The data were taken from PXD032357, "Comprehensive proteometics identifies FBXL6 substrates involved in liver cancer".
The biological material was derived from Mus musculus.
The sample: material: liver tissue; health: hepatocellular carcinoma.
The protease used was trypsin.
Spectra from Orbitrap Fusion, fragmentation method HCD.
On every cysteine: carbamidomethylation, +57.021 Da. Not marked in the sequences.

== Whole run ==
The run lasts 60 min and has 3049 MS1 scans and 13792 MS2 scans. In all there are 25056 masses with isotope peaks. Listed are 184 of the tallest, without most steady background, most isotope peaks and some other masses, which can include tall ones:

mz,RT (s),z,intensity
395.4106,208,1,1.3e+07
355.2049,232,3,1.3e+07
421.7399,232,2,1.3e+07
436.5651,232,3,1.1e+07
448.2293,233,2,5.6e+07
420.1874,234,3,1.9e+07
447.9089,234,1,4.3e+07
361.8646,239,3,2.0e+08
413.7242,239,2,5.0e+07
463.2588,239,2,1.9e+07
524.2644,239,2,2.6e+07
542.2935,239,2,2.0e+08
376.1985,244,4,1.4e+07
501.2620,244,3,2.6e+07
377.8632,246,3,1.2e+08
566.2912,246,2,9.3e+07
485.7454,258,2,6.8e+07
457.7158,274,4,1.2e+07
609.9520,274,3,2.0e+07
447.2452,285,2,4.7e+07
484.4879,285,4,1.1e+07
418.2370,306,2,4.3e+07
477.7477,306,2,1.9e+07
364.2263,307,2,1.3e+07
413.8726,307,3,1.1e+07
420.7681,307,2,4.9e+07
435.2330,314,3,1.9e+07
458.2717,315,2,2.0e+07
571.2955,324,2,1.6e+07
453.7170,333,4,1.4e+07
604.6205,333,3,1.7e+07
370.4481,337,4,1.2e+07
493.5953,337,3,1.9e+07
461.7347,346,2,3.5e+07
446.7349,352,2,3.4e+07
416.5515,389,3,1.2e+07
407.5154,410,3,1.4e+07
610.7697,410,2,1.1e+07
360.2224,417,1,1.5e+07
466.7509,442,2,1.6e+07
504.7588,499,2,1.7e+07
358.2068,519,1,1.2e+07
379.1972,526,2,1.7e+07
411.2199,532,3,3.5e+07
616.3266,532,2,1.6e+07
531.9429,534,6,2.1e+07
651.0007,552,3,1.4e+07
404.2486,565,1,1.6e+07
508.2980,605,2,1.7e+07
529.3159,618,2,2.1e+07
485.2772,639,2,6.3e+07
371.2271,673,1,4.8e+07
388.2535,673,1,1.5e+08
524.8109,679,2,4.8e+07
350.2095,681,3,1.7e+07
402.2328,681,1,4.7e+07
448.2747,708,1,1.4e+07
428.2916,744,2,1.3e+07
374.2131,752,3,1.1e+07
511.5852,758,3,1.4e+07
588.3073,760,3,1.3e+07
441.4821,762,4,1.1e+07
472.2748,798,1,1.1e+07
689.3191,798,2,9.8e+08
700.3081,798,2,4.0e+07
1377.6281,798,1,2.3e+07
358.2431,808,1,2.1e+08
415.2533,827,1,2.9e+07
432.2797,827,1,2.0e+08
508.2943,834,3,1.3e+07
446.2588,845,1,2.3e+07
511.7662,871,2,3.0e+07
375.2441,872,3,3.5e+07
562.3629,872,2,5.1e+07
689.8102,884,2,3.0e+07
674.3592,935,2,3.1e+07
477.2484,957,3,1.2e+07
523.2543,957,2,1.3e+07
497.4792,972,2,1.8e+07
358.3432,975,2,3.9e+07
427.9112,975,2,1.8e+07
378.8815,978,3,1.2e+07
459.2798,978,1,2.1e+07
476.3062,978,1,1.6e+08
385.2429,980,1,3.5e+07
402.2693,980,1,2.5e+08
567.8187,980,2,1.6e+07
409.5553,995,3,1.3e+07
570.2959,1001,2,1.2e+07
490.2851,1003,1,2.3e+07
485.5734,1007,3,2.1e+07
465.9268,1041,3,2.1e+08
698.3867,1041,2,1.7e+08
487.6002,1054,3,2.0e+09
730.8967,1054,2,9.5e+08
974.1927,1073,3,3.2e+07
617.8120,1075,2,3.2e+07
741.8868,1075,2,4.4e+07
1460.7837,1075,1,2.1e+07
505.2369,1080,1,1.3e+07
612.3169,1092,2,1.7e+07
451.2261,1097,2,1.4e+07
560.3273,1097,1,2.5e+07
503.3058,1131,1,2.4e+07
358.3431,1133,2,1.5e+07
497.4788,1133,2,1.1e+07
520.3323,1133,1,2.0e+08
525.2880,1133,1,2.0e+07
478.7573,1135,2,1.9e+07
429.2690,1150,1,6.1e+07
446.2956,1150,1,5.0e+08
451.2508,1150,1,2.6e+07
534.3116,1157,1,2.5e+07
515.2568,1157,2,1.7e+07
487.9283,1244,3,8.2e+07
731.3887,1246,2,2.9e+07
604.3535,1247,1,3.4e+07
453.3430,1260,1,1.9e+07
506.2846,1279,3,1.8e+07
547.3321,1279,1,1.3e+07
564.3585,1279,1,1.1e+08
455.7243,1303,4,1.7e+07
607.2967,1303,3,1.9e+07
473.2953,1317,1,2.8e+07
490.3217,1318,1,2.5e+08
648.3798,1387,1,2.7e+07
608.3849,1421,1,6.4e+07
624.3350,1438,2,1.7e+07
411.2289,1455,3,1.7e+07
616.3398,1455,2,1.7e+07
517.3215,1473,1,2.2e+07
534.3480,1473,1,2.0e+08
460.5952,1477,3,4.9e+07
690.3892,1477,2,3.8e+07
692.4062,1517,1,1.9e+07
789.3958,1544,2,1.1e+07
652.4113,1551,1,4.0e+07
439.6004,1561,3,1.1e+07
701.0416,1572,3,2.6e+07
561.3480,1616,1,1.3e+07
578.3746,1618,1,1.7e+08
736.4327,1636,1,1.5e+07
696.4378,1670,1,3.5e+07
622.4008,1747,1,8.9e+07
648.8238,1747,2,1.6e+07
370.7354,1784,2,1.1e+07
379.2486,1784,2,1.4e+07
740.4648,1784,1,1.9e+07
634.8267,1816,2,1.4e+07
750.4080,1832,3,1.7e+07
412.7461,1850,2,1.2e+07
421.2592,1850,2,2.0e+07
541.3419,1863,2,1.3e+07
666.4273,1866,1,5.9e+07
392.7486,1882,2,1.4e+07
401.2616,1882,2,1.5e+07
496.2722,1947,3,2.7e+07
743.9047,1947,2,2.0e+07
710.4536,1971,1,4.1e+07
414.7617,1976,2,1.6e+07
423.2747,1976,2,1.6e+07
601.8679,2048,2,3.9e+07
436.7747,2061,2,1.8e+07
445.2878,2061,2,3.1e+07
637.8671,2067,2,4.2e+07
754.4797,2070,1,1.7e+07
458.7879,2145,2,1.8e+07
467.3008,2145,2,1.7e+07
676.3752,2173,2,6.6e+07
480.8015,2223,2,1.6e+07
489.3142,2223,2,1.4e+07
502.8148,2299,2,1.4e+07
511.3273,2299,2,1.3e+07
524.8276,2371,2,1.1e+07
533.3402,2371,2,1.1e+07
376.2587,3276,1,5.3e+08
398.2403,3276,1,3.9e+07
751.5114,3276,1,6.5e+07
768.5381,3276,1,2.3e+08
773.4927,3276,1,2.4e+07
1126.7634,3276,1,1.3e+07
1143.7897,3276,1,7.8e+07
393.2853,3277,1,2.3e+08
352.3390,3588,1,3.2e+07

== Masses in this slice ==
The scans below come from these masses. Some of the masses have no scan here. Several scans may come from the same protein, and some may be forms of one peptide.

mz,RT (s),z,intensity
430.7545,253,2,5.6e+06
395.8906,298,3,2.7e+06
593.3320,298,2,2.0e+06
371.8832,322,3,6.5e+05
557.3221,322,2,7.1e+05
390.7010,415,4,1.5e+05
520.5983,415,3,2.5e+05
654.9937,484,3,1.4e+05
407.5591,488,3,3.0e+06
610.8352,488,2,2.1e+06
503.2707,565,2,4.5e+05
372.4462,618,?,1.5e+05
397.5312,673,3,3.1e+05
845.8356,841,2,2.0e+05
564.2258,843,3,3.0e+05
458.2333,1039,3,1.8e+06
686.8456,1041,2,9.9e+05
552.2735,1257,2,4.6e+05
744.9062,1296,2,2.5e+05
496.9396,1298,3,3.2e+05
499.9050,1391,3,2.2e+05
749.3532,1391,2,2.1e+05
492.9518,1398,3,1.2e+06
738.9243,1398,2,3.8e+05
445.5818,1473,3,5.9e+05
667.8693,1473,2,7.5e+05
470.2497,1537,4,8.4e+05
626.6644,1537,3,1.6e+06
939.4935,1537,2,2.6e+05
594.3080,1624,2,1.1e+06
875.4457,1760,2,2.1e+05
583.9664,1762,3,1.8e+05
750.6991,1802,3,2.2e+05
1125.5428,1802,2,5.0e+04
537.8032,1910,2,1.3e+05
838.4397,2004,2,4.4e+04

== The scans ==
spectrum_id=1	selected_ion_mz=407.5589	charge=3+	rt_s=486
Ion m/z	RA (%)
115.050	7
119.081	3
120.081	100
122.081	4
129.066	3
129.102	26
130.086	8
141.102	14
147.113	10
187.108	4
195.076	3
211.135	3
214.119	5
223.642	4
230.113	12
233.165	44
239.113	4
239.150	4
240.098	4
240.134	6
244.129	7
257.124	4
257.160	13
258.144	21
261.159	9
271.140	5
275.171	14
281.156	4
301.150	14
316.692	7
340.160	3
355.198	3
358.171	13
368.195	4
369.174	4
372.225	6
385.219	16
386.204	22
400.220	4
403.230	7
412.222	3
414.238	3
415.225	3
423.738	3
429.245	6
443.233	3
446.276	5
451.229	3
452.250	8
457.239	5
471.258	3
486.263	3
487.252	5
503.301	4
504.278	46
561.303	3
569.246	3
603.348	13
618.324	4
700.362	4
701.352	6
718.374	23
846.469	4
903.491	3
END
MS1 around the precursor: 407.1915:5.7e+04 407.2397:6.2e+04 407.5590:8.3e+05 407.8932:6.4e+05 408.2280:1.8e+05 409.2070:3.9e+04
Interpretation: FLK[+114.0429]DVTQQK (confidence 99%)
Source protein: Cytochrome P450 2C70 (Cyp2c70, Q91W64)
Identified fragments:
- 120.081: Imm-F
- 129.102: y1-H2O+
- 130.086: y1-NH3+
- 147.113: y1+
- 230.113: int TQ
- 233.165: a2+
- 244.129: y4-NH3++
- 257.124: int QQ
- 257.160: y2-H2O+
- 258.144: y2-NH3+
- 261.159: b2+
- 275.171: y2+
- 301.150: b4-NH3++
- 358.171: int K[+114.0429]D
- 385.219: y3-H2O+
- 386.204: y3-NH3+
- 403.230: y3+
- 457.239: int K[+114.0429]DV
- 471.258: int LK[+114.0429]D
- 486.263: y4-H2O+
- 487.252: y4-NH3+
- 503.301: b3+
- 504.278: y4+
- 603.348: y5+
- 618.324: b4+
- 700.362: b5-NH3+
- 701.352: y6-NH3+
- 718.374: y6+

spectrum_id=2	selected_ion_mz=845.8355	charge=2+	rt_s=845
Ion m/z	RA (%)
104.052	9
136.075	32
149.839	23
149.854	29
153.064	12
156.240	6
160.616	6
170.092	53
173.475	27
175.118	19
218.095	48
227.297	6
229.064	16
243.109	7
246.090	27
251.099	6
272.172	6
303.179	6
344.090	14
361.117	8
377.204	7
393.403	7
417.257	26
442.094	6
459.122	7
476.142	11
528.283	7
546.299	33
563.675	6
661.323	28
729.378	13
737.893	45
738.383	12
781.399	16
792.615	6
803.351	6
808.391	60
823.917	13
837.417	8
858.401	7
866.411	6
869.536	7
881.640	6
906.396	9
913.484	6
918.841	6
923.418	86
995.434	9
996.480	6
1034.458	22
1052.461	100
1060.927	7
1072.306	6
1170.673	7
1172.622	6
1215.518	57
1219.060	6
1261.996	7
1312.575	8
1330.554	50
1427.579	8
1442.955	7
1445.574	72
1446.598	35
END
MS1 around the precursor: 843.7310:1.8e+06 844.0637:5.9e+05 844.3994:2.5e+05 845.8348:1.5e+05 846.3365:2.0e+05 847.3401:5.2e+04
Interpretation: NMDDYEDFDEK[+114.0429]R (confidence 99%)
Source protein: G-protein coupled receptor-associated protein LMBRD2 (Lmbrd2, Q8C561)
Identified fragments:
- 104.052: Imm-M
- 136.075: Imm-Y
- 175.118: y1+
- 218.095: a2+
- 229.064: b2-NH3+
- 246.090: b2+
- 344.090: b3-NH3+
- 361.117: b3+
- 417.257: y2+
- 459.122: b4-NH3+
- 476.142: b4+
- 528.283: y3-H2O+
- 546.299: y3+
- 661.323: y4+
- 808.391: y5+
- 906.396: y6-NH3+
- 923.418: y6+
- 1034.458: y7-H2O+
- 1052.461: y7+
- 1215.518: y8+
- 1330.554: y9+
- 1427.579: y10-H2O+
- 1445.574: y10+

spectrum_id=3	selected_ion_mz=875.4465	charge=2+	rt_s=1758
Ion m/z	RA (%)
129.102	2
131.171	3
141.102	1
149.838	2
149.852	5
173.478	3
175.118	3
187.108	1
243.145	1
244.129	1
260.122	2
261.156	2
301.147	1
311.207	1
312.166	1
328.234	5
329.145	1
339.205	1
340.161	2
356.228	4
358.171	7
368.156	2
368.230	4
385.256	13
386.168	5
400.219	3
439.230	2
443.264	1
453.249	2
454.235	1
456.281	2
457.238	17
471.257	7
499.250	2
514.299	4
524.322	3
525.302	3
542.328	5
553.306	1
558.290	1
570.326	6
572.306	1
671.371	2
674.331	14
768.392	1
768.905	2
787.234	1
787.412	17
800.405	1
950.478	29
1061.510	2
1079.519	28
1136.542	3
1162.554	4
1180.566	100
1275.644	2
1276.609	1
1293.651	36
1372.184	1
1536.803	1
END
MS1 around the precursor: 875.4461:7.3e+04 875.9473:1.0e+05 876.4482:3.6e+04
Interpretation: VDK[+114.0429]ITEYLCEPLR (confidence 99%)
Source protein: AP-2 complex subunit beta (Ap2b1, Q9DBG3) (or a close relative)
Identified fragments:
- 175.118: y1+
- 187.108: a2+
- 328.234: int K[+114.0429]I-CO
- 356.228: int K[+114.0429]I
- 358.171: int DK[+114.0429]
- 368.230: y3-NH3+
- 385.256: y3+
- 439.230: b3-H2O+
- 457.238: b3+
- 471.257: int DK[+114.0429]I
- 514.299: y4+
- 542.328: a4+
- 570.326: b4+
- 572.306: int DK[+114.0429]IT
- 671.371: b5+
- 674.331: y5+
- 768.392: y11++
- 787.412: y6+
- 800.405: b6+
- 950.478: y7+
- 1061.510: y8-H2O+
- 1079.519: y8+
- 1162.554: y9-H2O+
- 1180.566: y9+
- 1275.644: y10-H2O+
- 1293.651: y10+

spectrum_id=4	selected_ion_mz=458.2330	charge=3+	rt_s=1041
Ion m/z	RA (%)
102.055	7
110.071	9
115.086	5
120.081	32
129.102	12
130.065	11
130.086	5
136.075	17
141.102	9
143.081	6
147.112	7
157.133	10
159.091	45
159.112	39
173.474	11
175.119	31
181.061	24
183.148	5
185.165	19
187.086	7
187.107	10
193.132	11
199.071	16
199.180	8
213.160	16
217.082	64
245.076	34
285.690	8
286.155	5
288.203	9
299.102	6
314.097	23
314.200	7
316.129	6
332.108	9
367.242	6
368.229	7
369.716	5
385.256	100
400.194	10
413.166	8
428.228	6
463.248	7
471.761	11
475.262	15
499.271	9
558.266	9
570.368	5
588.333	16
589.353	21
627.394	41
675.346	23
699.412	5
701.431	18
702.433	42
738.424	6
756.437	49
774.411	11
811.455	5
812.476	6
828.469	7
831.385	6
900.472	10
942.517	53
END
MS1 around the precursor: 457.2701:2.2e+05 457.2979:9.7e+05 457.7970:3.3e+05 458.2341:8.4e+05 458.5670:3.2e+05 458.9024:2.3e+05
Interpretation: DESVWEK[+114.0429]PLR (confidence 99%)
Source protein: Cytochrome P450 2D9 (Cyp2d9, P11714)
Identified fragments:
- 102.055: Imm-E
- 159.091: Imm-W
- 159.112: int SV-CO
- 175.119: y1+
- 187.107: int SV
- 193.132: y3++
- 217.082: a2+
- 245.076: b2+
- 286.155: int VW
- 288.203: y2+
- 314.097: b3-H2O+
- 314.200: y4++
- 316.129: int WE
- 332.108: b3+
- 368.229: y3-NH3+
- 369.716: y5-H2O++
- 385.256: y3+
- 413.166: b4-H2O+
- 463.248: y6-NH3++
- 471.761: y6++
- 558.266: int WEK[+114.0429]
- 627.394: y4+
- 738.424: y5-H2O+
- 756.437: y5+
- 942.517: y6+

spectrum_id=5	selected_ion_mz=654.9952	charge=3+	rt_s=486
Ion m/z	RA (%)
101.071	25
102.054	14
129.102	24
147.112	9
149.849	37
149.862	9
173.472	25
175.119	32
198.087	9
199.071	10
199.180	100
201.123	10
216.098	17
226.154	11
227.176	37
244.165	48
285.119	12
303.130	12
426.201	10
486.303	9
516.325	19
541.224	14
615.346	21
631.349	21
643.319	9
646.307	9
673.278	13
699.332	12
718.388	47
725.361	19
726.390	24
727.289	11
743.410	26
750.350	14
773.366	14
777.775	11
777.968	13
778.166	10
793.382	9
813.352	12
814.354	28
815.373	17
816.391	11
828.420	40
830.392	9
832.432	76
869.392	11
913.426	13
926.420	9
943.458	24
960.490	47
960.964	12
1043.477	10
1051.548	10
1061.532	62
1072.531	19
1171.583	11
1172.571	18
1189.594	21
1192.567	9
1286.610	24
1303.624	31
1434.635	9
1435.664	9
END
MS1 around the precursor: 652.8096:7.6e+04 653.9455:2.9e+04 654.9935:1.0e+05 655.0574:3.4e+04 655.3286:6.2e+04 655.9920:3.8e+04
Interpretation: ILSSQMNQTQNSDK[+114.0429]VR (confidence 99%)
Source protein: Guanylate-binding protein 7 (Gbp7, Q91Z40)
Identified fragments:
- 101.071: Imm-Q
- 175.119: y1+
- 198.087: int SQ-H2O
- 199.180: a2+
- 201.123: int LS
- 216.098: int SQ
- 227.176: b2+
- 285.119: int SSQ-H2O
- 303.130: int SSQ
- 516.325: y3+
- 631.349: y4+
- 643.319: b6-NH3+
- 718.388: y5+
- 773.366: y12-NH3++
- 816.391: y13-H2O++
- 832.432: y6+
- 943.458: y7-NH3+
- 960.490: y7+
- 1061.532: y8+
- 1171.583: y9-H2O+
- 1172.571: y9-NH3+
- 1189.594: y9+
- 1286.610: y10-NH3+
- 1303.624: y10+

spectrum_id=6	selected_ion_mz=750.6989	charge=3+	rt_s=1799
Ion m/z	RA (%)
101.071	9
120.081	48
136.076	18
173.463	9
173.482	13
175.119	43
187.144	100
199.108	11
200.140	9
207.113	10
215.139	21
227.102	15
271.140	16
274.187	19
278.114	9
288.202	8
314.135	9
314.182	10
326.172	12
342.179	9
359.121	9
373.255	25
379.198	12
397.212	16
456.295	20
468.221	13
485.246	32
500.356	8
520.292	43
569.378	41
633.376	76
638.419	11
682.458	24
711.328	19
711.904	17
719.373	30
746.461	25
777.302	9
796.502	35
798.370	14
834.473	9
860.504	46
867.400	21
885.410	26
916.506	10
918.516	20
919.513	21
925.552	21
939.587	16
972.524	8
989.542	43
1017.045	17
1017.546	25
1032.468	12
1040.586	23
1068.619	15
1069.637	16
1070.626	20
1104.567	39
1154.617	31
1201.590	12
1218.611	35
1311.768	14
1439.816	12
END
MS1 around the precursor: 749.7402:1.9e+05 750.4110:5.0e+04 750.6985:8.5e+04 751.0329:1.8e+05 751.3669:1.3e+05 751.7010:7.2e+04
Interpretation: AK[+114.0429]GNPESSFNDENLLM[+15.9949]VVR (confidence 99%)
Source protein: Cytochrome P450 2D9 (Cyp2d9, P11714)
Identified fragments:
- 120.081: Imm-F
- 175.119: y1+
- 199.108: int PE-CO
- 227.102: int PE
- 274.187: y2+
- 314.135: int PES
- 314.182: b2+
- 359.121: int NDE
- 373.255: y3+
- 456.295: y4-CH4SO+
- 468.221: b4-NH3+
- 485.246: b4+
- 520.292: y4+
- 569.378: y5-CH4SO+
- 633.376: y5+
- 682.458: y6-CH4SO+
- 711.328: b6+
- 746.461: y6+
- 796.502: y7-CH4SO+
- 798.370: b7+
- 860.504: y7+
- 867.400: b8-H2O+
- 885.410: b8+
- 972.524: y8-NH3+
- 989.542: y8+
- 1032.468: b9+
- 1104.567: y9+
- 1154.617: y10-CH4SO+
- 1201.590: y10-NH3+
- 1218.611: y10+

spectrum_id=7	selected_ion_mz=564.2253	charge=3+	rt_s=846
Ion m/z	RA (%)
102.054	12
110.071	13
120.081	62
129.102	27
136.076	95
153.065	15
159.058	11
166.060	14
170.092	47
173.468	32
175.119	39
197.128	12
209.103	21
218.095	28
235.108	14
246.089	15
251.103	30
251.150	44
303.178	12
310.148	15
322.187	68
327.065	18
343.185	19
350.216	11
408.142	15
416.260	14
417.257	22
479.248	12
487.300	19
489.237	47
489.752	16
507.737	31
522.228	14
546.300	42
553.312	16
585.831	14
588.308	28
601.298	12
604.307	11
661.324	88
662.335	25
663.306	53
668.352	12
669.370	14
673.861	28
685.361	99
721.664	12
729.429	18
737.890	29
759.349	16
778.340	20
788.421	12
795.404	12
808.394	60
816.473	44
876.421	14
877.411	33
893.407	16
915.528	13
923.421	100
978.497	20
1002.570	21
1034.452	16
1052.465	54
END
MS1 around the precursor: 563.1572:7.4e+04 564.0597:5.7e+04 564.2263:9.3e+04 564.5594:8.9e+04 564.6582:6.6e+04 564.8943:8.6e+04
Same neutral mass as scan 2, in a different charge state and at about the same time. The peaks in common include scan 2's b2+, y1+, y2+, y3+, y4+, y5+, y6+ and y7+.
Interpretation: NMDDYEDFDEK[+114.0429]R (confidence 99%)
Source protein: G-protein coupled receptor-associated protein LMBRD2 (Lmbrd2, Q8C561)
Identified fragments:
- 102.054: Imm-E
- 120.081: Imm-F
- 136.076: Imm-Y
- 175.119: y1+
- 218.095: a2+
- 246.089: b2+
- 408.142: int DYE
- 417.257: y2+
- 546.300: y3+
- 661.324: y4+
- 808.394: y5+
- 923.421: y6+
- 1034.452: y7-H2O+
- 1052.465: y7+

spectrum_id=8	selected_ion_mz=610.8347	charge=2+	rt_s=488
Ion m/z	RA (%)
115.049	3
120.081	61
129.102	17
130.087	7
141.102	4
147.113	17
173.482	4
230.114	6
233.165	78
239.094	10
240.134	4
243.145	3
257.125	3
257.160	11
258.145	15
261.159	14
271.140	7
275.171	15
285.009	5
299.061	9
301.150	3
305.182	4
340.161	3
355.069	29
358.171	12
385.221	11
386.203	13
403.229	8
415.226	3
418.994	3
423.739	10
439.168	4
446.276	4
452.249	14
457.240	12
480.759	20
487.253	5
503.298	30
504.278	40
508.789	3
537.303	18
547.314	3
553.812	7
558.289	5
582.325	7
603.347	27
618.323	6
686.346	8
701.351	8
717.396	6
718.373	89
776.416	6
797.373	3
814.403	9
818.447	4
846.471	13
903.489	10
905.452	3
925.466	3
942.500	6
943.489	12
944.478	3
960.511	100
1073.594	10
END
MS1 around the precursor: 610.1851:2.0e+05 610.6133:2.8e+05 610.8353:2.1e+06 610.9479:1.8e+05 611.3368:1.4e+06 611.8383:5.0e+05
Same neutral mass as scan 1, at another charge and at about the same time. Shared peaks include that scan's b3+, b4+, y1+, y2+, y3+, y4+, y5+ and y6+.
Interpretation: FLK[+114.0429]DVTQQK (confidence 99%)
Source protein: Cytochrome P450 2C70 (Cyp2c70, Q91W64)
Identified fragments:
- 120.081: Imm-F
- 129.102: y1-H2O+
- 130.087: y1-NH3+
- 147.113: y1+
- 230.114: int TQ
- 233.165: a2+
- 257.125: int QQ
- 257.160: y2-H2O+
- 258.145: y2-NH3+
- 261.159: b2+
- 275.171: y2+
- 301.150: b4-NH3++
- 358.171: int K[+114.0429]D
- 385.221: y3-H2O+
- 386.203: y3-NH3+
- 403.229: y3+
- 457.240: int K[+114.0429]DV
- 480.759: y7++
- 487.253: y4-NH3+
- 503.298: b3+
- 504.278: y4+
- 537.303: y8++
- 558.289: int K[+114.0429]DVT
- 603.347: y5+
- 618.323: b4+
- 701.351: y6-NH3+
- 717.396: b5+
- 718.373: y6+
- 818.447: b6+
- 942.500: y7-H2O+
- 943.489: y7-NH3+
- 960.511: y7+
- 1073.594: y8+

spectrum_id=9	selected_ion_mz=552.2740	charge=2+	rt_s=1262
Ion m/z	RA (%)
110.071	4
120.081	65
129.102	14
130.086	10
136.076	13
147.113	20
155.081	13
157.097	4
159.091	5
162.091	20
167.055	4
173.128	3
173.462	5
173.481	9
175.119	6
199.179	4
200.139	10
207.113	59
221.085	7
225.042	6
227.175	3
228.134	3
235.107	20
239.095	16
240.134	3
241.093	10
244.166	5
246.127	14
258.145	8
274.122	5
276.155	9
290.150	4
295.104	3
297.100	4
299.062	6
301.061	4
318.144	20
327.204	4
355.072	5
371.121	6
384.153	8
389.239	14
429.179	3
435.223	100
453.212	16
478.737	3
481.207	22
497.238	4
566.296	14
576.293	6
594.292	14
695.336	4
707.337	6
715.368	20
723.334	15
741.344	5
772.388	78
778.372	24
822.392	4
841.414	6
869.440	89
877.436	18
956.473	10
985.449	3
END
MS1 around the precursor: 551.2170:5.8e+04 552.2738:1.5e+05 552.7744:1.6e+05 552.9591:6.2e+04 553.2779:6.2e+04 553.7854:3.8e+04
Interpretation: FSPGYYLEK (confidence 99%)
Source protein: UDP-glucuronosyltransferase (Ugt2b36, Q3UEP4)
Identified fragments:
- 120.081: Imm-F
- 129.102: y1-H2O+
- 130.086: y1-NH3+
- 136.076: Imm-Y
- 147.113: y1+
- 155.081: int PG
- 207.113: a2+
- 235.107: b2+
- 258.145: y2-H2O+
- 276.155: y2+
- 318.144: int PGY
- 384.153: int GYY
- 389.239: y3+
- 435.223: y7++
- 478.737: y8++
- 481.207: int PGYY
- 497.238: int GYYL
- 594.292: int PGYYL
- 715.368: y5+
- 723.334: int PGYYLE
- 772.388: y6+
- 869.440: y7+
- 956.473: y8+

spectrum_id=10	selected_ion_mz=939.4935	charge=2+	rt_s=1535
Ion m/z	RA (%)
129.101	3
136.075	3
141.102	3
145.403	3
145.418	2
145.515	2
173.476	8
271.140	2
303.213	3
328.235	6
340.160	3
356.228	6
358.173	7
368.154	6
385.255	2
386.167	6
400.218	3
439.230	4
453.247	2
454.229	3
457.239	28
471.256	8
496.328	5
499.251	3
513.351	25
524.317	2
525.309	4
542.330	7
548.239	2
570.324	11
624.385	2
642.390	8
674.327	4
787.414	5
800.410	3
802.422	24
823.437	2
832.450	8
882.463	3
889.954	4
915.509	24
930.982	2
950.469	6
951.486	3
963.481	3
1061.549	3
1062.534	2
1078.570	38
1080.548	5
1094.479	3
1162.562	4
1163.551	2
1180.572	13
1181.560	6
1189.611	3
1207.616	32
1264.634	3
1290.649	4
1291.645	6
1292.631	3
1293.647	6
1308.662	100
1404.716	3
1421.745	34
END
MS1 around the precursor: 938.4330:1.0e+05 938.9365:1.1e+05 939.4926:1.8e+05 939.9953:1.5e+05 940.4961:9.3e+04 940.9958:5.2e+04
Against scan 3, this peptide measures about 128.09 Da heavier. Shared peaks include that scan's b3+, b4+ and b6+. Moved by the same mass: scan 3's y1+ to 303.213 (y2+ here), y3+ to 513.351 (y4+ here), y4+ to 642.390 (y5+ here), y5+ to 802.422 (y6+ here), y6+ to 915.509 (y7+ here).
Interpretation: VDK[+114.0429]ITEYLCEPLRK (confidence 99%)
Source protein: AP-2 complex subunit beta (Ap2b1, Q9DBG3) (or a close relative)
Identified fragments:
- 129.101: y1-H2O+
- 136.075: Imm-Y
- 303.213: y2+
- 328.235: int K[+114.0429]I-CO
- 356.228: int K[+114.0429]I
- 358.173: int DK[+114.0429]
- 439.230: b3-H2O+
- 457.239: b3+
- 471.256: int DK[+114.0429]I
- 496.328: y4-NH3+
- 513.351: y4+
- 542.330: a4+
- 570.324: b4+
- 624.385: y5-H2O+
- 642.390: y5+
- 800.410: b6+
- 802.422: y6+
- 823.437: y12-H2O++
- 832.450: y12++
- 889.954: y13++
- 915.509: y7+
- 930.982: parent-NH3++
- 963.481: b7+
- 1061.549: y8-NH3+
- 1078.570: y8+
- 1189.611: y9-H2O+
- 1207.616: y9+
- 1290.649: y10-H2O+
- 1291.645: y10-NH3+
- 1308.662: y10+
- 1404.716: y11-NH3+
- 1421.745: y11+

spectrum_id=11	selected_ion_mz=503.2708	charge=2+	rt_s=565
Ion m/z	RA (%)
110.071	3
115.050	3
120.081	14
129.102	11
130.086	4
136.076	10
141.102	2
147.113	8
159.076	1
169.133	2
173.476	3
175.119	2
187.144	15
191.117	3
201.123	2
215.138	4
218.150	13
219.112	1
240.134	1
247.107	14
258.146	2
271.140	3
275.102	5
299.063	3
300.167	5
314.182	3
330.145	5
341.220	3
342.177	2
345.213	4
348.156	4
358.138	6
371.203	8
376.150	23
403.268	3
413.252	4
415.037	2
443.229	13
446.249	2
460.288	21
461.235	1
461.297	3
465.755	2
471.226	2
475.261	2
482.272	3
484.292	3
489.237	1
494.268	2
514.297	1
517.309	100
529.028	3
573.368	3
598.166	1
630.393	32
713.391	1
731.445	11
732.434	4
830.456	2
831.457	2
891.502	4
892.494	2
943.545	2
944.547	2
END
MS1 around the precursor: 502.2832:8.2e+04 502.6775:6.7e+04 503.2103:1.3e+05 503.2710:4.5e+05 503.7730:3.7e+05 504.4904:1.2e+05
Interpretation: [-17.0265]-QYTLGK[+114.0429]AK (confidence 99%)
Source protein: Cytochrome P450 2E1 (Cyp2e1, Q05421)
Identified fragments:
- 129.102: y1-H2O+
- 130.086: y1-NH3+
- 136.076: Imm-Y
- 147.113: y1+
- 187.144: int TL-CO
- 201.123: y2-NH3+
- 215.138: int TL
- 218.150: y2+
- 247.107: a2+
- 275.102: b2+
- 300.167: int GK[+114.0429]
- 314.182: int K[+114.0429]A
- 348.156: a3+
- 358.138: b3-H2O+
- 371.203: int GK[+114.0429]A
- 376.150: b3+
- 413.252: int LGK[+114.0429]
- 460.288: y3+
- 471.226: b4-H2O+
- 489.237: b4+
- 494.268: parent-H2O++
- 514.297: int TLGK[+114.0429]
- 517.309: y4+
- 630.393: y5+
- 731.445: y6+

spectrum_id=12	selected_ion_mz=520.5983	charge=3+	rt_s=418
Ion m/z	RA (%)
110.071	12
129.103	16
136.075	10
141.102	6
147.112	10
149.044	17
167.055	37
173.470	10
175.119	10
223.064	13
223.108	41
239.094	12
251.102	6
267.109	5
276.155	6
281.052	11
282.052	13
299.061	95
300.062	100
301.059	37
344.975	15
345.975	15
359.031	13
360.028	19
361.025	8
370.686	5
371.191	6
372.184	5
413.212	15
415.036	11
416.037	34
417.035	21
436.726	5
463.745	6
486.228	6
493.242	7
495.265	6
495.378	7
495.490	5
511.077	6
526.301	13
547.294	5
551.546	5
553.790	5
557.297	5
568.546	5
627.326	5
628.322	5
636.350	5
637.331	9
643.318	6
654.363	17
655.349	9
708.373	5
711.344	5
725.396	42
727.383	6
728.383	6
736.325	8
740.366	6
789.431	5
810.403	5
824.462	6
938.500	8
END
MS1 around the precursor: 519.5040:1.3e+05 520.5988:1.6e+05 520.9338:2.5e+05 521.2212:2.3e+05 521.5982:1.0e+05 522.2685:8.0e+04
Interpretation: SYK[+114.0429]ENVAQLHEK (confidence 99%)
Source protein: Guanylate-binding protein 7 (Gbp7, Q91Z40)
Identified fragments:
- 110.071: Imm-H
- 129.103: y1-H2O+
- 136.075: Imm-Y
- 147.112: y1+
- 223.108: a2+
- 251.102: b2+
- 276.155: y2+
- 413.212: y3+
- 486.228: int K[+114.0429]EN
- 493.242: b3+
- 526.301: y4+
- 636.350: y5-H2O+
- 637.331: y5-NH3+
- 654.363: y5+
- 655.349: y10++
- 708.373: y6-NH3+
- 725.396: y6+
- 736.325: b5+
- 824.462: y7+
- 938.500: y8+

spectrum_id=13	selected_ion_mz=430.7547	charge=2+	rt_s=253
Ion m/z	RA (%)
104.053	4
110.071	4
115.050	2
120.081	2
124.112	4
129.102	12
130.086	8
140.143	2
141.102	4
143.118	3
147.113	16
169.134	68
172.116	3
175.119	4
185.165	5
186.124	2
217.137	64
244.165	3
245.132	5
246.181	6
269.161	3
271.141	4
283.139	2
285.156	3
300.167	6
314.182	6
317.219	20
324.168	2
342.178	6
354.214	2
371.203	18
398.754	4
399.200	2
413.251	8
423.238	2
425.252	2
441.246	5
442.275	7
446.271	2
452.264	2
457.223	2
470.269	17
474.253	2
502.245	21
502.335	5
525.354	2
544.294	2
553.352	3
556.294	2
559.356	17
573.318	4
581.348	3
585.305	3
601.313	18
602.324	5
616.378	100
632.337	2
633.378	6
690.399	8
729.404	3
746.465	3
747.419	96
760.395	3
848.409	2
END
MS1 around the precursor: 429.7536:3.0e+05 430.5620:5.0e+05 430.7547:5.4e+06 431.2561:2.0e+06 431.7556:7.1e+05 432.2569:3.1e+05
Interpretation: IMGK[+114.0429]AVK (confidence 99%)
Source protein: Thiol S-methyltransferase TMT1B (Tmt1b, Q9DD20)
Identified fragments:
- 104.053: Imm-M
- 129.102: y1-H2O+
- 130.086: y1-NH3+
- 147.113: y1+
- 217.137: a2+
- 245.132: b2+
- 246.181: y2+
- 300.167: int GK[+114.0429]
- 314.182: int K[+114.0429]A
- 317.219: y3+
- 371.203: int GK[+114.0429]A
- 413.251: int K[+114.0429]AV
- 470.269: int GK[+114.0429]AV
- 502.245: int MGK[+114.0429]A
- 544.294: b4+
- 559.356: y4+
- 616.378: y5+
- 747.419: y6+

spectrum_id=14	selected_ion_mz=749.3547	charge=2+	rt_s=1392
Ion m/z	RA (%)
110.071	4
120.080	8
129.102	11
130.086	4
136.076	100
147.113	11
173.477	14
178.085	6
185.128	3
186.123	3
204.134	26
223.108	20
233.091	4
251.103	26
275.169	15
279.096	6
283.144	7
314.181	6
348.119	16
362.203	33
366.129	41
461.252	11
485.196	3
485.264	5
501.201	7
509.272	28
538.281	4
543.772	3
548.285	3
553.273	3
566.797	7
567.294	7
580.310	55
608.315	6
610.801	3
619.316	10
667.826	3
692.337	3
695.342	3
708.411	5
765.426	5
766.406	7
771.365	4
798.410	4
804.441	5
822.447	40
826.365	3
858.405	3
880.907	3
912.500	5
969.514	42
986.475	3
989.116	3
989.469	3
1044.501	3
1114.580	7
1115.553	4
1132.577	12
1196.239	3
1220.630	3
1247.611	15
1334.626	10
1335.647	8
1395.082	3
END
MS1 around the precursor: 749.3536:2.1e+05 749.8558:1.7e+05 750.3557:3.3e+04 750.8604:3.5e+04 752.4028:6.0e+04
Interpretation: YSDYFK[+114.0429]AFSAGK (confidence 99%)
Source protein: Cytochrome P450 2E1 (Cyp2e1, Q05421)
Identified fragments:
- 120.080: Imm-F
- 129.102: y1-H2O+
- 130.086: y1-NH3+
- 136.076: Imm-Y
- 147.113: y1+
- 186.123: y2-H2O+
- 204.134: y2+
- 223.108: a2+
- 233.091: b2-H2O+
- 251.103: b2+
- 275.169: y3+
- 279.096: int DY
- 314.181: int K[+114.0429]A
- 348.119: b3-H2O+
- 362.203: y4+
- 366.129: b3+
- 461.252: int FK[+114.0429]A
- 485.264: y8++
- 509.272: y5+
- 548.285: int K[+114.0429]AFS
- 553.273: int YFK[+114.0429]
- 566.797: y9++
- 567.294: y9++ isotope
- 580.310: y6+
- 608.315: int FK[+114.0429]AF
- 667.826: y11++
- 804.441: y7-H2O+
- 822.447: y7+
- 969.514: y8+
- 1114.580: y9-H2O+
- 1115.553: y9-NH3+
- 1132.577: y9+
- 1247.611: y10+
- 1334.626: y11+

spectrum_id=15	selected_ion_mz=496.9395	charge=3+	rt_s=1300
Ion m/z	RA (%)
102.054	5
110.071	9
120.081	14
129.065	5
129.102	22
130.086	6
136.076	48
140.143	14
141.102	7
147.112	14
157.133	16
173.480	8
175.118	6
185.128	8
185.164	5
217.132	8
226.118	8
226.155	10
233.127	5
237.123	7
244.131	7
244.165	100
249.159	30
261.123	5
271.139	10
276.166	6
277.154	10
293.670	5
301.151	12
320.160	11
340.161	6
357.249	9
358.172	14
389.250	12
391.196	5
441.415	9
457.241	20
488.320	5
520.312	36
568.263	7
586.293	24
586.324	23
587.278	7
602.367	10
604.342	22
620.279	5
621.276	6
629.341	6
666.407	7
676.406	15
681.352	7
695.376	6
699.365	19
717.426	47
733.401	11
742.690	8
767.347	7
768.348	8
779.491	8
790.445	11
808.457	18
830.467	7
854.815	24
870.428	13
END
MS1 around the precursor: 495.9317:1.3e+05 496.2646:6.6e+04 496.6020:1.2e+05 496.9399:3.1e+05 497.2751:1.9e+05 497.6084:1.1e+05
Interpretation: K[+114.0429]DVELNGVYIPK (confidence 99%)
Source protein: Cytochrome P450 3A41 (Cyp3a41a, Q9JMA7) (or a close relative)
Identified fragments:
- 102.054: Imm-E
- 129.102: y1-H2O+
- 130.086: y1-NH3+
- 136.076: Imm-Y
- 147.112: y1+
- 226.155: y2-H2O+
- 244.165: y2+
- 249.159: int YI-CO
- 271.139: int NGV
- 277.154: int YI
- 320.160: int GVY
- 340.161: b2-H2O+
- 357.249: y3+
- 358.172: b2+
- 457.241: b3+
- 520.312: y4+
- 676.406: y6+
- 681.352: b5-H2O+
- 699.365: b5+
- 790.445: y7+
- 870.428: b7+

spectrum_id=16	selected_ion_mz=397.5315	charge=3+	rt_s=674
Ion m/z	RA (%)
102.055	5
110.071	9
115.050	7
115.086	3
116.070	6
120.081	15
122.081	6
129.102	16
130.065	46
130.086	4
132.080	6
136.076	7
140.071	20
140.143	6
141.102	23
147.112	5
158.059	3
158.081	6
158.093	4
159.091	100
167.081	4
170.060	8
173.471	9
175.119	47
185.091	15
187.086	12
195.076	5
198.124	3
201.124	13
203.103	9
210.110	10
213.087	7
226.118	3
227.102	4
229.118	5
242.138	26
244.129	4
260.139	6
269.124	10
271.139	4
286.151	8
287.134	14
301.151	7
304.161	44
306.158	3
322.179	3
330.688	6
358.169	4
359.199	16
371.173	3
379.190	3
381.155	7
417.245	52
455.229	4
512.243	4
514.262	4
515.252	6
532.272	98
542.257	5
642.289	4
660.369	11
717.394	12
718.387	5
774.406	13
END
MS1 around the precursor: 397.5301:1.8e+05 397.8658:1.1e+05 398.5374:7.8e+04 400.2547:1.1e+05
Interpretation: ETWK[+114.0429]DIER (confidence 99%)
Source protein: Thiol S-methyltransferase TMT1B (Tmt1b, Q9DD20)
Identified fragments:
- 102.055: a1+
- 158.093: y1-NH3+
- 159.091: Imm-W
- 175.119: y1+
- 201.124: int DI-CO
- 203.103: a2+
- 213.087: b2-H2O+
- 229.118: int DI
- 286.151: y2-H2O+
- 287.134: y2-NH3+
- 304.161: y2+
- 358.169: int K[+114.0429]D
- 417.245: y3+
- 514.262: y4-H2O+
- 532.272: y4+
- 642.289: b4-NH3+
- 774.406: y5+

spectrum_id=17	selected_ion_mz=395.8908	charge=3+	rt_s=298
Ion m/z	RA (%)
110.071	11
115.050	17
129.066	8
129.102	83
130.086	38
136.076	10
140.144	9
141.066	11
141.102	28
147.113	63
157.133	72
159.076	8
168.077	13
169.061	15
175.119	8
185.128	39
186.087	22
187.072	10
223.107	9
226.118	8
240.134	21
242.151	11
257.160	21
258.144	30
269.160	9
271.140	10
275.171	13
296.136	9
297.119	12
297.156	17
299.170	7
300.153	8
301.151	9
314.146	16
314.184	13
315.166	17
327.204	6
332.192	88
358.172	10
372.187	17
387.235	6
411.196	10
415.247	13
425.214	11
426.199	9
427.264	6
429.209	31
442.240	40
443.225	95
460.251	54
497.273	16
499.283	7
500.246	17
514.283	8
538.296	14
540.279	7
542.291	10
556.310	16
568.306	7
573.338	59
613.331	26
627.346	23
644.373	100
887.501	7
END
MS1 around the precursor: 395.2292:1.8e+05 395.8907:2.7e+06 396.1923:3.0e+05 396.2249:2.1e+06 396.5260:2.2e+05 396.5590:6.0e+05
Interpretation: LADK[+114.0429]ALQGQK (confidence 99%)
Source protein: Cytochrome P450 2D9 (Cyp2d9, P11714)
Identified fragments:
- 129.102: y1-H2O+
- 130.086: y1-NH3+
- 147.113: y1+
- 157.133: a2+
- 159.076: int AD-CO
- 185.128: b2+
- 186.087: int QG
- 187.072: int AD
- 242.151: int LQ
- 257.160: y2-H2O+
- 258.144: y2-NH3+
- 275.171: y2+
- 299.170: int LQG
- 300.153: b3+
- 314.146: int QGQ
- 314.184: y3-H2O+
- 315.166: y3-NH3+
- 332.192: y3+
- 358.172: int DK[+114.0429]
- 427.264: int K[+114.0429]AL
- 429.209: int ADK[+114.0429]
- 442.240: y4-H2O+
- 443.225: y4-NH3+
- 460.251: y4+
- 500.246: int ADK[+114.0429]A
- 542.291: b4+
- 556.310: y5-NH3+
- 573.338: y5+
- 613.331: b5+
- 627.346: y6-NH3+
- 644.373: y6+

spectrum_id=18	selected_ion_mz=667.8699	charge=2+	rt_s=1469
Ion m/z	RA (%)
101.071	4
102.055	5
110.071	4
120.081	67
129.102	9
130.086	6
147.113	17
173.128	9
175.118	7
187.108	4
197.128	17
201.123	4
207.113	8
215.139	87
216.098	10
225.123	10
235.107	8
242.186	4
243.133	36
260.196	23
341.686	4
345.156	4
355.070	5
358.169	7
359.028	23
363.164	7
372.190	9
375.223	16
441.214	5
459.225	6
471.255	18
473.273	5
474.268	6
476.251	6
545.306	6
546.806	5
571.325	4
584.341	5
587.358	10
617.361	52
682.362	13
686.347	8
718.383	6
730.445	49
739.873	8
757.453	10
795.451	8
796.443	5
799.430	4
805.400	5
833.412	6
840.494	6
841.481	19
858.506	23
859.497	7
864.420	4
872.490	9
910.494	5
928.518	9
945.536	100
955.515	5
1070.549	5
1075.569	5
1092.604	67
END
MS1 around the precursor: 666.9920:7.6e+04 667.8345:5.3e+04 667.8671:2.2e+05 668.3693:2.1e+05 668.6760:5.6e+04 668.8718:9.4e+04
Interpretation: ELFSQIK[+114.0429]DLK (confidence 99%)
Source protein: Thiol S-methyltransferase TMT1B (Tmt1b, Q9DD20)
Identified fragments:
- 101.071: Imm-Q
- 102.055: a1+
- 120.081: Imm-F
- 129.102: y1-H2O+
- 130.086: y1-NH3+
- 147.113: y1+
- 207.113: int FS-CO
- 215.139: a2+
- 216.098: int SQ
- 225.123: b2-H2O+
- 235.107: int FS
- 242.186: y2-H2O+
- 243.133: b2+
- 260.196: y2+
- 345.156: int FSQ-H2O
- 358.169: int K[+114.0429]D
- 363.164: int FSQ
- 372.190: b3-H2O+
- 375.223: y3+
- 459.225: b4-H2O+
- 471.255: int IK[+114.0429]D
- 473.273: y7++
- 476.251: int LFSQ
- 546.806: y8++
- 584.341: int IK[+114.0429]DL
- 617.361: y4+
- 718.383: b6+
- 730.445: y5+
- 840.494: y6-H2O+
- 841.481: y6-NH3+
- 858.506: y6+
- 945.536: y7+
- 1075.569: y8-NH3+
- 1092.604: y8+

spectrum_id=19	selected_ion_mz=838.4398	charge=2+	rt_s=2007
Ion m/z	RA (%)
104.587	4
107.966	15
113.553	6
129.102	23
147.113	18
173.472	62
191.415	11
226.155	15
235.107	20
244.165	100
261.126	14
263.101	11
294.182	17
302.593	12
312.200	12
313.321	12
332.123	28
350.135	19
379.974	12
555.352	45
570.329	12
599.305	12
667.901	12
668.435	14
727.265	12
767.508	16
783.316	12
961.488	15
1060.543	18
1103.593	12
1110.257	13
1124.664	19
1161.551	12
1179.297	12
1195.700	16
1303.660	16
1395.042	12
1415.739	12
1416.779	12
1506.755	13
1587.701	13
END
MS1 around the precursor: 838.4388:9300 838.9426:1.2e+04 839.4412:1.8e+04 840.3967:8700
Interpretation: DFSMADK[+114.0429]VLPTIPK (confidence 99%)
Source protein: Coatomer subunit beta' (Copb2, O55029)
Identified fragments:
- 129.102: y1-H2O+
- 147.113: y1+
- 226.155: y2-H2O+
- 235.107: a2+
- 244.165: y2+
- 263.101: b2+
- 332.123: b3-H2O+
- 350.135: b3+
- 555.352: y5+
- 668.435: y6+
- 767.508: y7+
- 1124.664: y9+
- 1195.700: y10+

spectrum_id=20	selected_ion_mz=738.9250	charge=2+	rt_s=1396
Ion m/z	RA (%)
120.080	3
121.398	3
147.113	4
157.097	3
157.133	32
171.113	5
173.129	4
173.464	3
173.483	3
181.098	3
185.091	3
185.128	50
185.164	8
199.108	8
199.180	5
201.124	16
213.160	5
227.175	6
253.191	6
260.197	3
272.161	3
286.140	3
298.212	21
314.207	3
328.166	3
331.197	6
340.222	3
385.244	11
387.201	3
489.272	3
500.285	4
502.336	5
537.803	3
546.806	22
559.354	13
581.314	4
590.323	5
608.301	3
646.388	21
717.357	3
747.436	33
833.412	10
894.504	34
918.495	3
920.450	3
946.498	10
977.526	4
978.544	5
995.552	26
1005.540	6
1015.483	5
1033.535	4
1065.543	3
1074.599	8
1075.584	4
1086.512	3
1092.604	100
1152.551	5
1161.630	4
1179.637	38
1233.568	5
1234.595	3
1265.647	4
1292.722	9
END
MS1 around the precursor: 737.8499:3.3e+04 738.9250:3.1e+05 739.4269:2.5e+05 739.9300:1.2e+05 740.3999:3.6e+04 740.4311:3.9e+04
Interpretation: ALLSPTFTSGK[+114.0429]LK (confidence 99%)
Source protein: Cytochrome P450 3A41 (Cyp3a41a, Q9JMA7) (or a close relative)
Identified fragments:
- 120.080: Imm-F
- 147.113: y1+
- 157.097: int SP-CO
- 157.133: a2+
- 171.113: int PT-CO
- 173.129: int LS-CO
- 181.098: int PT-H2O
- 185.091: int SP
- 185.128: b2+
- 199.108: int PT
- 199.180: int LL-CO
- 201.124: int LS
- 227.175: int LL
- 260.197: y2+
- 286.140: int SPT
- 298.212: b3+
- 314.207: int LLS
- 385.244: b4+
- 387.201: int SGK[+114.0429]
- 489.272: y8-H2O++
- 500.285: int SGK[+114.0429]L
- 502.336: y3+
- 537.803: y9-H2O++
- 546.806: y9++
- 559.354: y4+
- 581.314: y10-H2O++
- 590.323: y10++
- 646.388: y5+
- 747.436: y6+
- 894.504: y7+
- 918.495: b9+
- 995.552: y8+
- 1074.599: y9-H2O+
- 1075.584: y9-NH3+
- 1092.604: y9+
- 1161.630: y10-H2O+
- 1179.637: y10+
- 1292.722: y11+

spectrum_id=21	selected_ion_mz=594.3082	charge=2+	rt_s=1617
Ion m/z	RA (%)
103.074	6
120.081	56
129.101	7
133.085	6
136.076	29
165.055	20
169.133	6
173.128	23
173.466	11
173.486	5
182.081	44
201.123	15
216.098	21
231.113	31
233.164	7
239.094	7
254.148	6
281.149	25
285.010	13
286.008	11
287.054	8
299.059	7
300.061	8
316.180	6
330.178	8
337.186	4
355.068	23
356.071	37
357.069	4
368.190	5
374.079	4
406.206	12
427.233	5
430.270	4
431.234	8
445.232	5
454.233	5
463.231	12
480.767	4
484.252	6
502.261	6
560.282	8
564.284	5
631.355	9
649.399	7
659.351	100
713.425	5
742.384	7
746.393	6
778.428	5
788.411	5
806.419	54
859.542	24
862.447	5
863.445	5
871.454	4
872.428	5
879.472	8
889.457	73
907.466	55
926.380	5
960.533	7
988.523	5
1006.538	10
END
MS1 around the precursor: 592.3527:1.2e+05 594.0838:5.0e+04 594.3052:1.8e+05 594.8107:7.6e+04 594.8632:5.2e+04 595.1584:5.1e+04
Interpretation: K[+114.0429]YGPVFTVY (confidence 99%)
Source protein: Cytochrome P450 2C70 (Cyp2c70, Q91W64) (or a close relative)
Identified fragments:
- 120.081: Imm-F
- 136.076: Imm-Y
- 173.128: int TV-CO
- 182.081: y1+
- 201.123: int TV
- 254.148: int GPV
- 281.149: y2+
- 330.178: b5++
- 406.206: b2+
- 445.232: b7-H2O++
- 454.233: b7++
- 463.231: b3+
- 560.282: b4+
- 631.355: a5+
- 659.351: b5+
- 778.428: a6+
- 788.411: b6-H2O+
- 806.419: b6+
- 879.472: a7+
- 889.457: b7-H2O+
- 907.466: b7+
- 988.523: b8-H2O+
- 1006.538: b8+

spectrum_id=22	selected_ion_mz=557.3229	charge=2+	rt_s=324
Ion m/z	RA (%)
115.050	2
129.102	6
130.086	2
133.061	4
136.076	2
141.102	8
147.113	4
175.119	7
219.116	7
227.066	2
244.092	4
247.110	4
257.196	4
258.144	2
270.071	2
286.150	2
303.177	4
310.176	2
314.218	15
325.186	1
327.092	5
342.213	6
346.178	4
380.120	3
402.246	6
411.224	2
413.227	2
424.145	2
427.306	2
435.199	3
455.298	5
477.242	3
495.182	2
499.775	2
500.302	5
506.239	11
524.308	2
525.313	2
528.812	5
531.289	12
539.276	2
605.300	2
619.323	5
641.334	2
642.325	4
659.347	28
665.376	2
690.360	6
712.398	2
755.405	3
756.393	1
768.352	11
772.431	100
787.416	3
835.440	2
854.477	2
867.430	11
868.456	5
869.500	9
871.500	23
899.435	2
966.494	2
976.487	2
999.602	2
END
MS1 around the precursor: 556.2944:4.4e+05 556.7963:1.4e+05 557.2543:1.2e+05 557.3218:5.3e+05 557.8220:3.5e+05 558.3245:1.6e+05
Interpretation: K[+114.0429]VLQEVQR (confidence 99%)
Source protein: Thiol S-methyltransferase TMT1B (Tmt1b, Q9DD20)
Identified fragments:
- 175.119: y1+
- 286.150: y2-NH3+
- 303.177: y2+
- 314.218: a2+
- 325.186: b2-NH3+
- 342.213: b2+
- 402.246: y3+
- 427.306: a3+
- 455.298: b3+
- 531.289: y4+
- 641.334: y5-H2O+
- 642.325: y5-NH3+
- 659.347: y5+
- 712.398: b5+
- 755.405: y6-NH3+
- 772.431: y6+
- 854.477: y7-NH3+
- 871.500: y7+

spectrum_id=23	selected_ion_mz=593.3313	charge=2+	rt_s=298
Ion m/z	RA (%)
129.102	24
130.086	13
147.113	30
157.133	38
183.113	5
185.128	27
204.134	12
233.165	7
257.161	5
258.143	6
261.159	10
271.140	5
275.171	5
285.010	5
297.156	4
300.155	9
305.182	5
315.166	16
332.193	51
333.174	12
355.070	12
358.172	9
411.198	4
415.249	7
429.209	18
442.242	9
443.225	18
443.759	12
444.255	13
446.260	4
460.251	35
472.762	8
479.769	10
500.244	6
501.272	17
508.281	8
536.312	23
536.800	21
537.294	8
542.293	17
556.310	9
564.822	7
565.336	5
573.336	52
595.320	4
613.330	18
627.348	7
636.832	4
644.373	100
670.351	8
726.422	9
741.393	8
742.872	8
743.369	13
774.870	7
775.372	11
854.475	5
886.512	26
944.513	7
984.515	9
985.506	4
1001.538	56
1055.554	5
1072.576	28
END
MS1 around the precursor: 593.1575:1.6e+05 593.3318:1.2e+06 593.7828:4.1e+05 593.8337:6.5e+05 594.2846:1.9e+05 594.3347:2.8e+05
Same neutral mass as scan 17, in a different charge state and at about the same time. Shared peaks include that scan's b4+, b5+, y1+, y2+, y3+, y4+, y5+ and y6+.
Interpretation: LADK[+114.0429]ALQGQK (confidence 99%)
Source protein: Cytochrome P450 2D9 (Cyp2d9, P11714)
Identified fragments:
- 129.102: y1-H2O+
- 130.086: y1-NH3+
- 147.113: y1+
- 157.133: a2+
- 185.128: b2+
- 257.161: y2-H2O+
- 258.143: y2-NH3+
- 275.171: y2+
- 300.155: b3+
- 315.166: y3-NH3+
- 332.193: y3+
- 358.172: int DK[+114.0429]
- 429.209: int ADK[+114.0429]
- 442.242: y4-H2O+
- 443.225: y4-NH3+
- 443.759: y7++
- 460.251: y4+
- 500.244: int ADK[+114.0429]A
- 501.272: y8++
- 542.293: b4+
- 556.310: y5-NH3+
- 573.336: y5+
- 595.320: b5-H2O+
- 613.330: b5+
- 627.348: y6-NH3+
- 644.373: y6+
- 726.422: b6+
- 854.475: b7+
- 886.512: y7+
- 984.515: y8-NH3+
- 1001.538: y8+
- 1055.554: y9-NH3+
- 1072.576: y9+

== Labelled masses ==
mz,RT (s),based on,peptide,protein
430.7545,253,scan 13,IMGK[+114.0429]AVK,Tmt1b
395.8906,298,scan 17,LADK[+114.0429]ALQGQK,Cyp2d9
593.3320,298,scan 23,LADK[+114.0429]ALQGQK,Cyp2d9
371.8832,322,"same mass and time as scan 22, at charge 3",K[+114.0429]VLQEVQR,Tmt1b
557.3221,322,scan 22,K[+114.0429]VLQEVQR,Tmt1b
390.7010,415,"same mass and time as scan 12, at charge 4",SYK[+114.0429]ENVAQLHEK,Gbp7
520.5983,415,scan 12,SYK[+114.0429]ENVAQLHEK,Gbp7
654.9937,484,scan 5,ILSSQMNQTQNSDK[+114.0429]VR,Gbp7
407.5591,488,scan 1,FLK[+114.0429]DVTQQK,Cyp2c70
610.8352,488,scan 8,FLK[+114.0429]DVTQQK,Cyp2c70
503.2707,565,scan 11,[-17.0265]-QYTLGK[+114.0429]AK,Cyp2e1
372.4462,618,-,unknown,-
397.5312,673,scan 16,ETWK[+114.0429]DIER,Tmt1b
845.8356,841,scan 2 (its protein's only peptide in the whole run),NMDDYEDFDEK[+114.0429]R,Lmbrd2 (rests on one peptide)
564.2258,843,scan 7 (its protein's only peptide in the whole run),NMDDYEDFDEK[+114.0429]R,Lmbrd2 (rests on one peptide)
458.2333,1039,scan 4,DESVWEK[+114.0429]PLR,Cyp2d9
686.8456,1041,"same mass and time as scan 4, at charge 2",DESVWEK[+114.0429]PLR,Cyp2d9
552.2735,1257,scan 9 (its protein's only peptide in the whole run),FSPGYYLEK,Ugt2b36 (rests on one peptide)
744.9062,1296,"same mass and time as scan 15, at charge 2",K[+114.0429]DVELNGVYIPK,Cyp3a41a (or a close relative)
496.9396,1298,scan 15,K[+114.0429]DVELNGVYIPK,Cyp3a41a (or a close relative)
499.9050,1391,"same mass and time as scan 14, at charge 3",YSDYFK[+114.0429]AFSAGK,Cyp2e1
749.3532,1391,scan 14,YSDYFK[+114.0429]AFSAGK,Cyp2e1
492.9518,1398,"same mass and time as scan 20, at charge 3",ALLSPTFTSGK[+114.0429]LK,Cyp3a41a (or a close relative)
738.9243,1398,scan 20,ALLSPTFTSGK[+114.0429]LK,Cyp3a41a (or a close relative)
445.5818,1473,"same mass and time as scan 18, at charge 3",ELFSQIK[+114.0429]DLK,Tmt1b
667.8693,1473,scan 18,ELFSQIK[+114.0429]DLK,Tmt1b
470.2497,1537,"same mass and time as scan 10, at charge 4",VDK[+114.0429]ITEYLCEPLRK,Ap2b1 (or a close relative)
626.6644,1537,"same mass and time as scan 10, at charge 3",VDK[+114.0429]ITEYLCEPLRK,Ap2b1 (or a close relative)
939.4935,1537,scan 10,VDK[+114.0429]ITEYLCEPLRK,Ap2b1 (or a close relative)
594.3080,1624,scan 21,K[+114.0429]YGPVFTVY,Cyp2c70 (or a close relative)
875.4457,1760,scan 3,VDK[+114.0429]ITEYLCEPLR,Ap2b1 (or a close relative)
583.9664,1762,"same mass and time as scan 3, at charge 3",VDK[+114.0429]ITEYLCEPLR,Ap2b1 (or a close relative)
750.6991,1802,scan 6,AK[+114.0429]GNPESSFNDENLLM[+15.9949]VVR,Cyp2d9
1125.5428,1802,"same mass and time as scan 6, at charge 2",AK[+114.0429]GNPESSFNDENLLM[+15.9949]VVR,Cyp2d9
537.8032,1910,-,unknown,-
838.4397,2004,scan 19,DFSMADK[+114.0429]VLPTIPK,Copb2

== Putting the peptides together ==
- Scans 1, 8 and 21: 2 peptides of Cytochrome P450 2C70 (Cyp2c70, Q91W64). These scans cover residues 60-68 and 232-240 of its 489 residues. 1 of the peptides could also come from a close relative.
- Scans 3 and 10: 2 peptides of AP-2 complex subunit beta (Ap2b1, Q9DBG3). These scans cover residues 115-128 of its 937 residues. Each could also come from a close relative.
- Scans 4, 6, 17 and 23: 3 peptides of Cytochrome P450 2D9 (Cyp2d9, P11714). These scans cover residues 239-248, 285-303 and 408-417 of its 504 residues.
- Scans 5 and 12: 2 peptides of Guanylate-binding protein 7 (Gbp7, Q91Z40). These scans cover residues 522-533 and 621-636 of its 638 residues.
- Scans 11 and 14: 2 peptides of Cytochrome P450 2E1 (Cyp2e1, Q05421). These scans cover residues 244-251 and 423-434 of its 493 residues.
- Scans 13, 16, 18 and 22: 4 peptides of Thiol S-methyltransferase TMT1B (Tmt1b, Q9DD20). These scans cover residues 57-66, 155-162, 207-214 and 238-244 of its 244 residues.
- Scans 15 and 20: 2 peptides of Cytochrome P450 3A41 (Cyp3a41a, Q9JMA7). These scans cover residues 131-143 and 380-391 of its 504 residues. Each could also come from a close relative.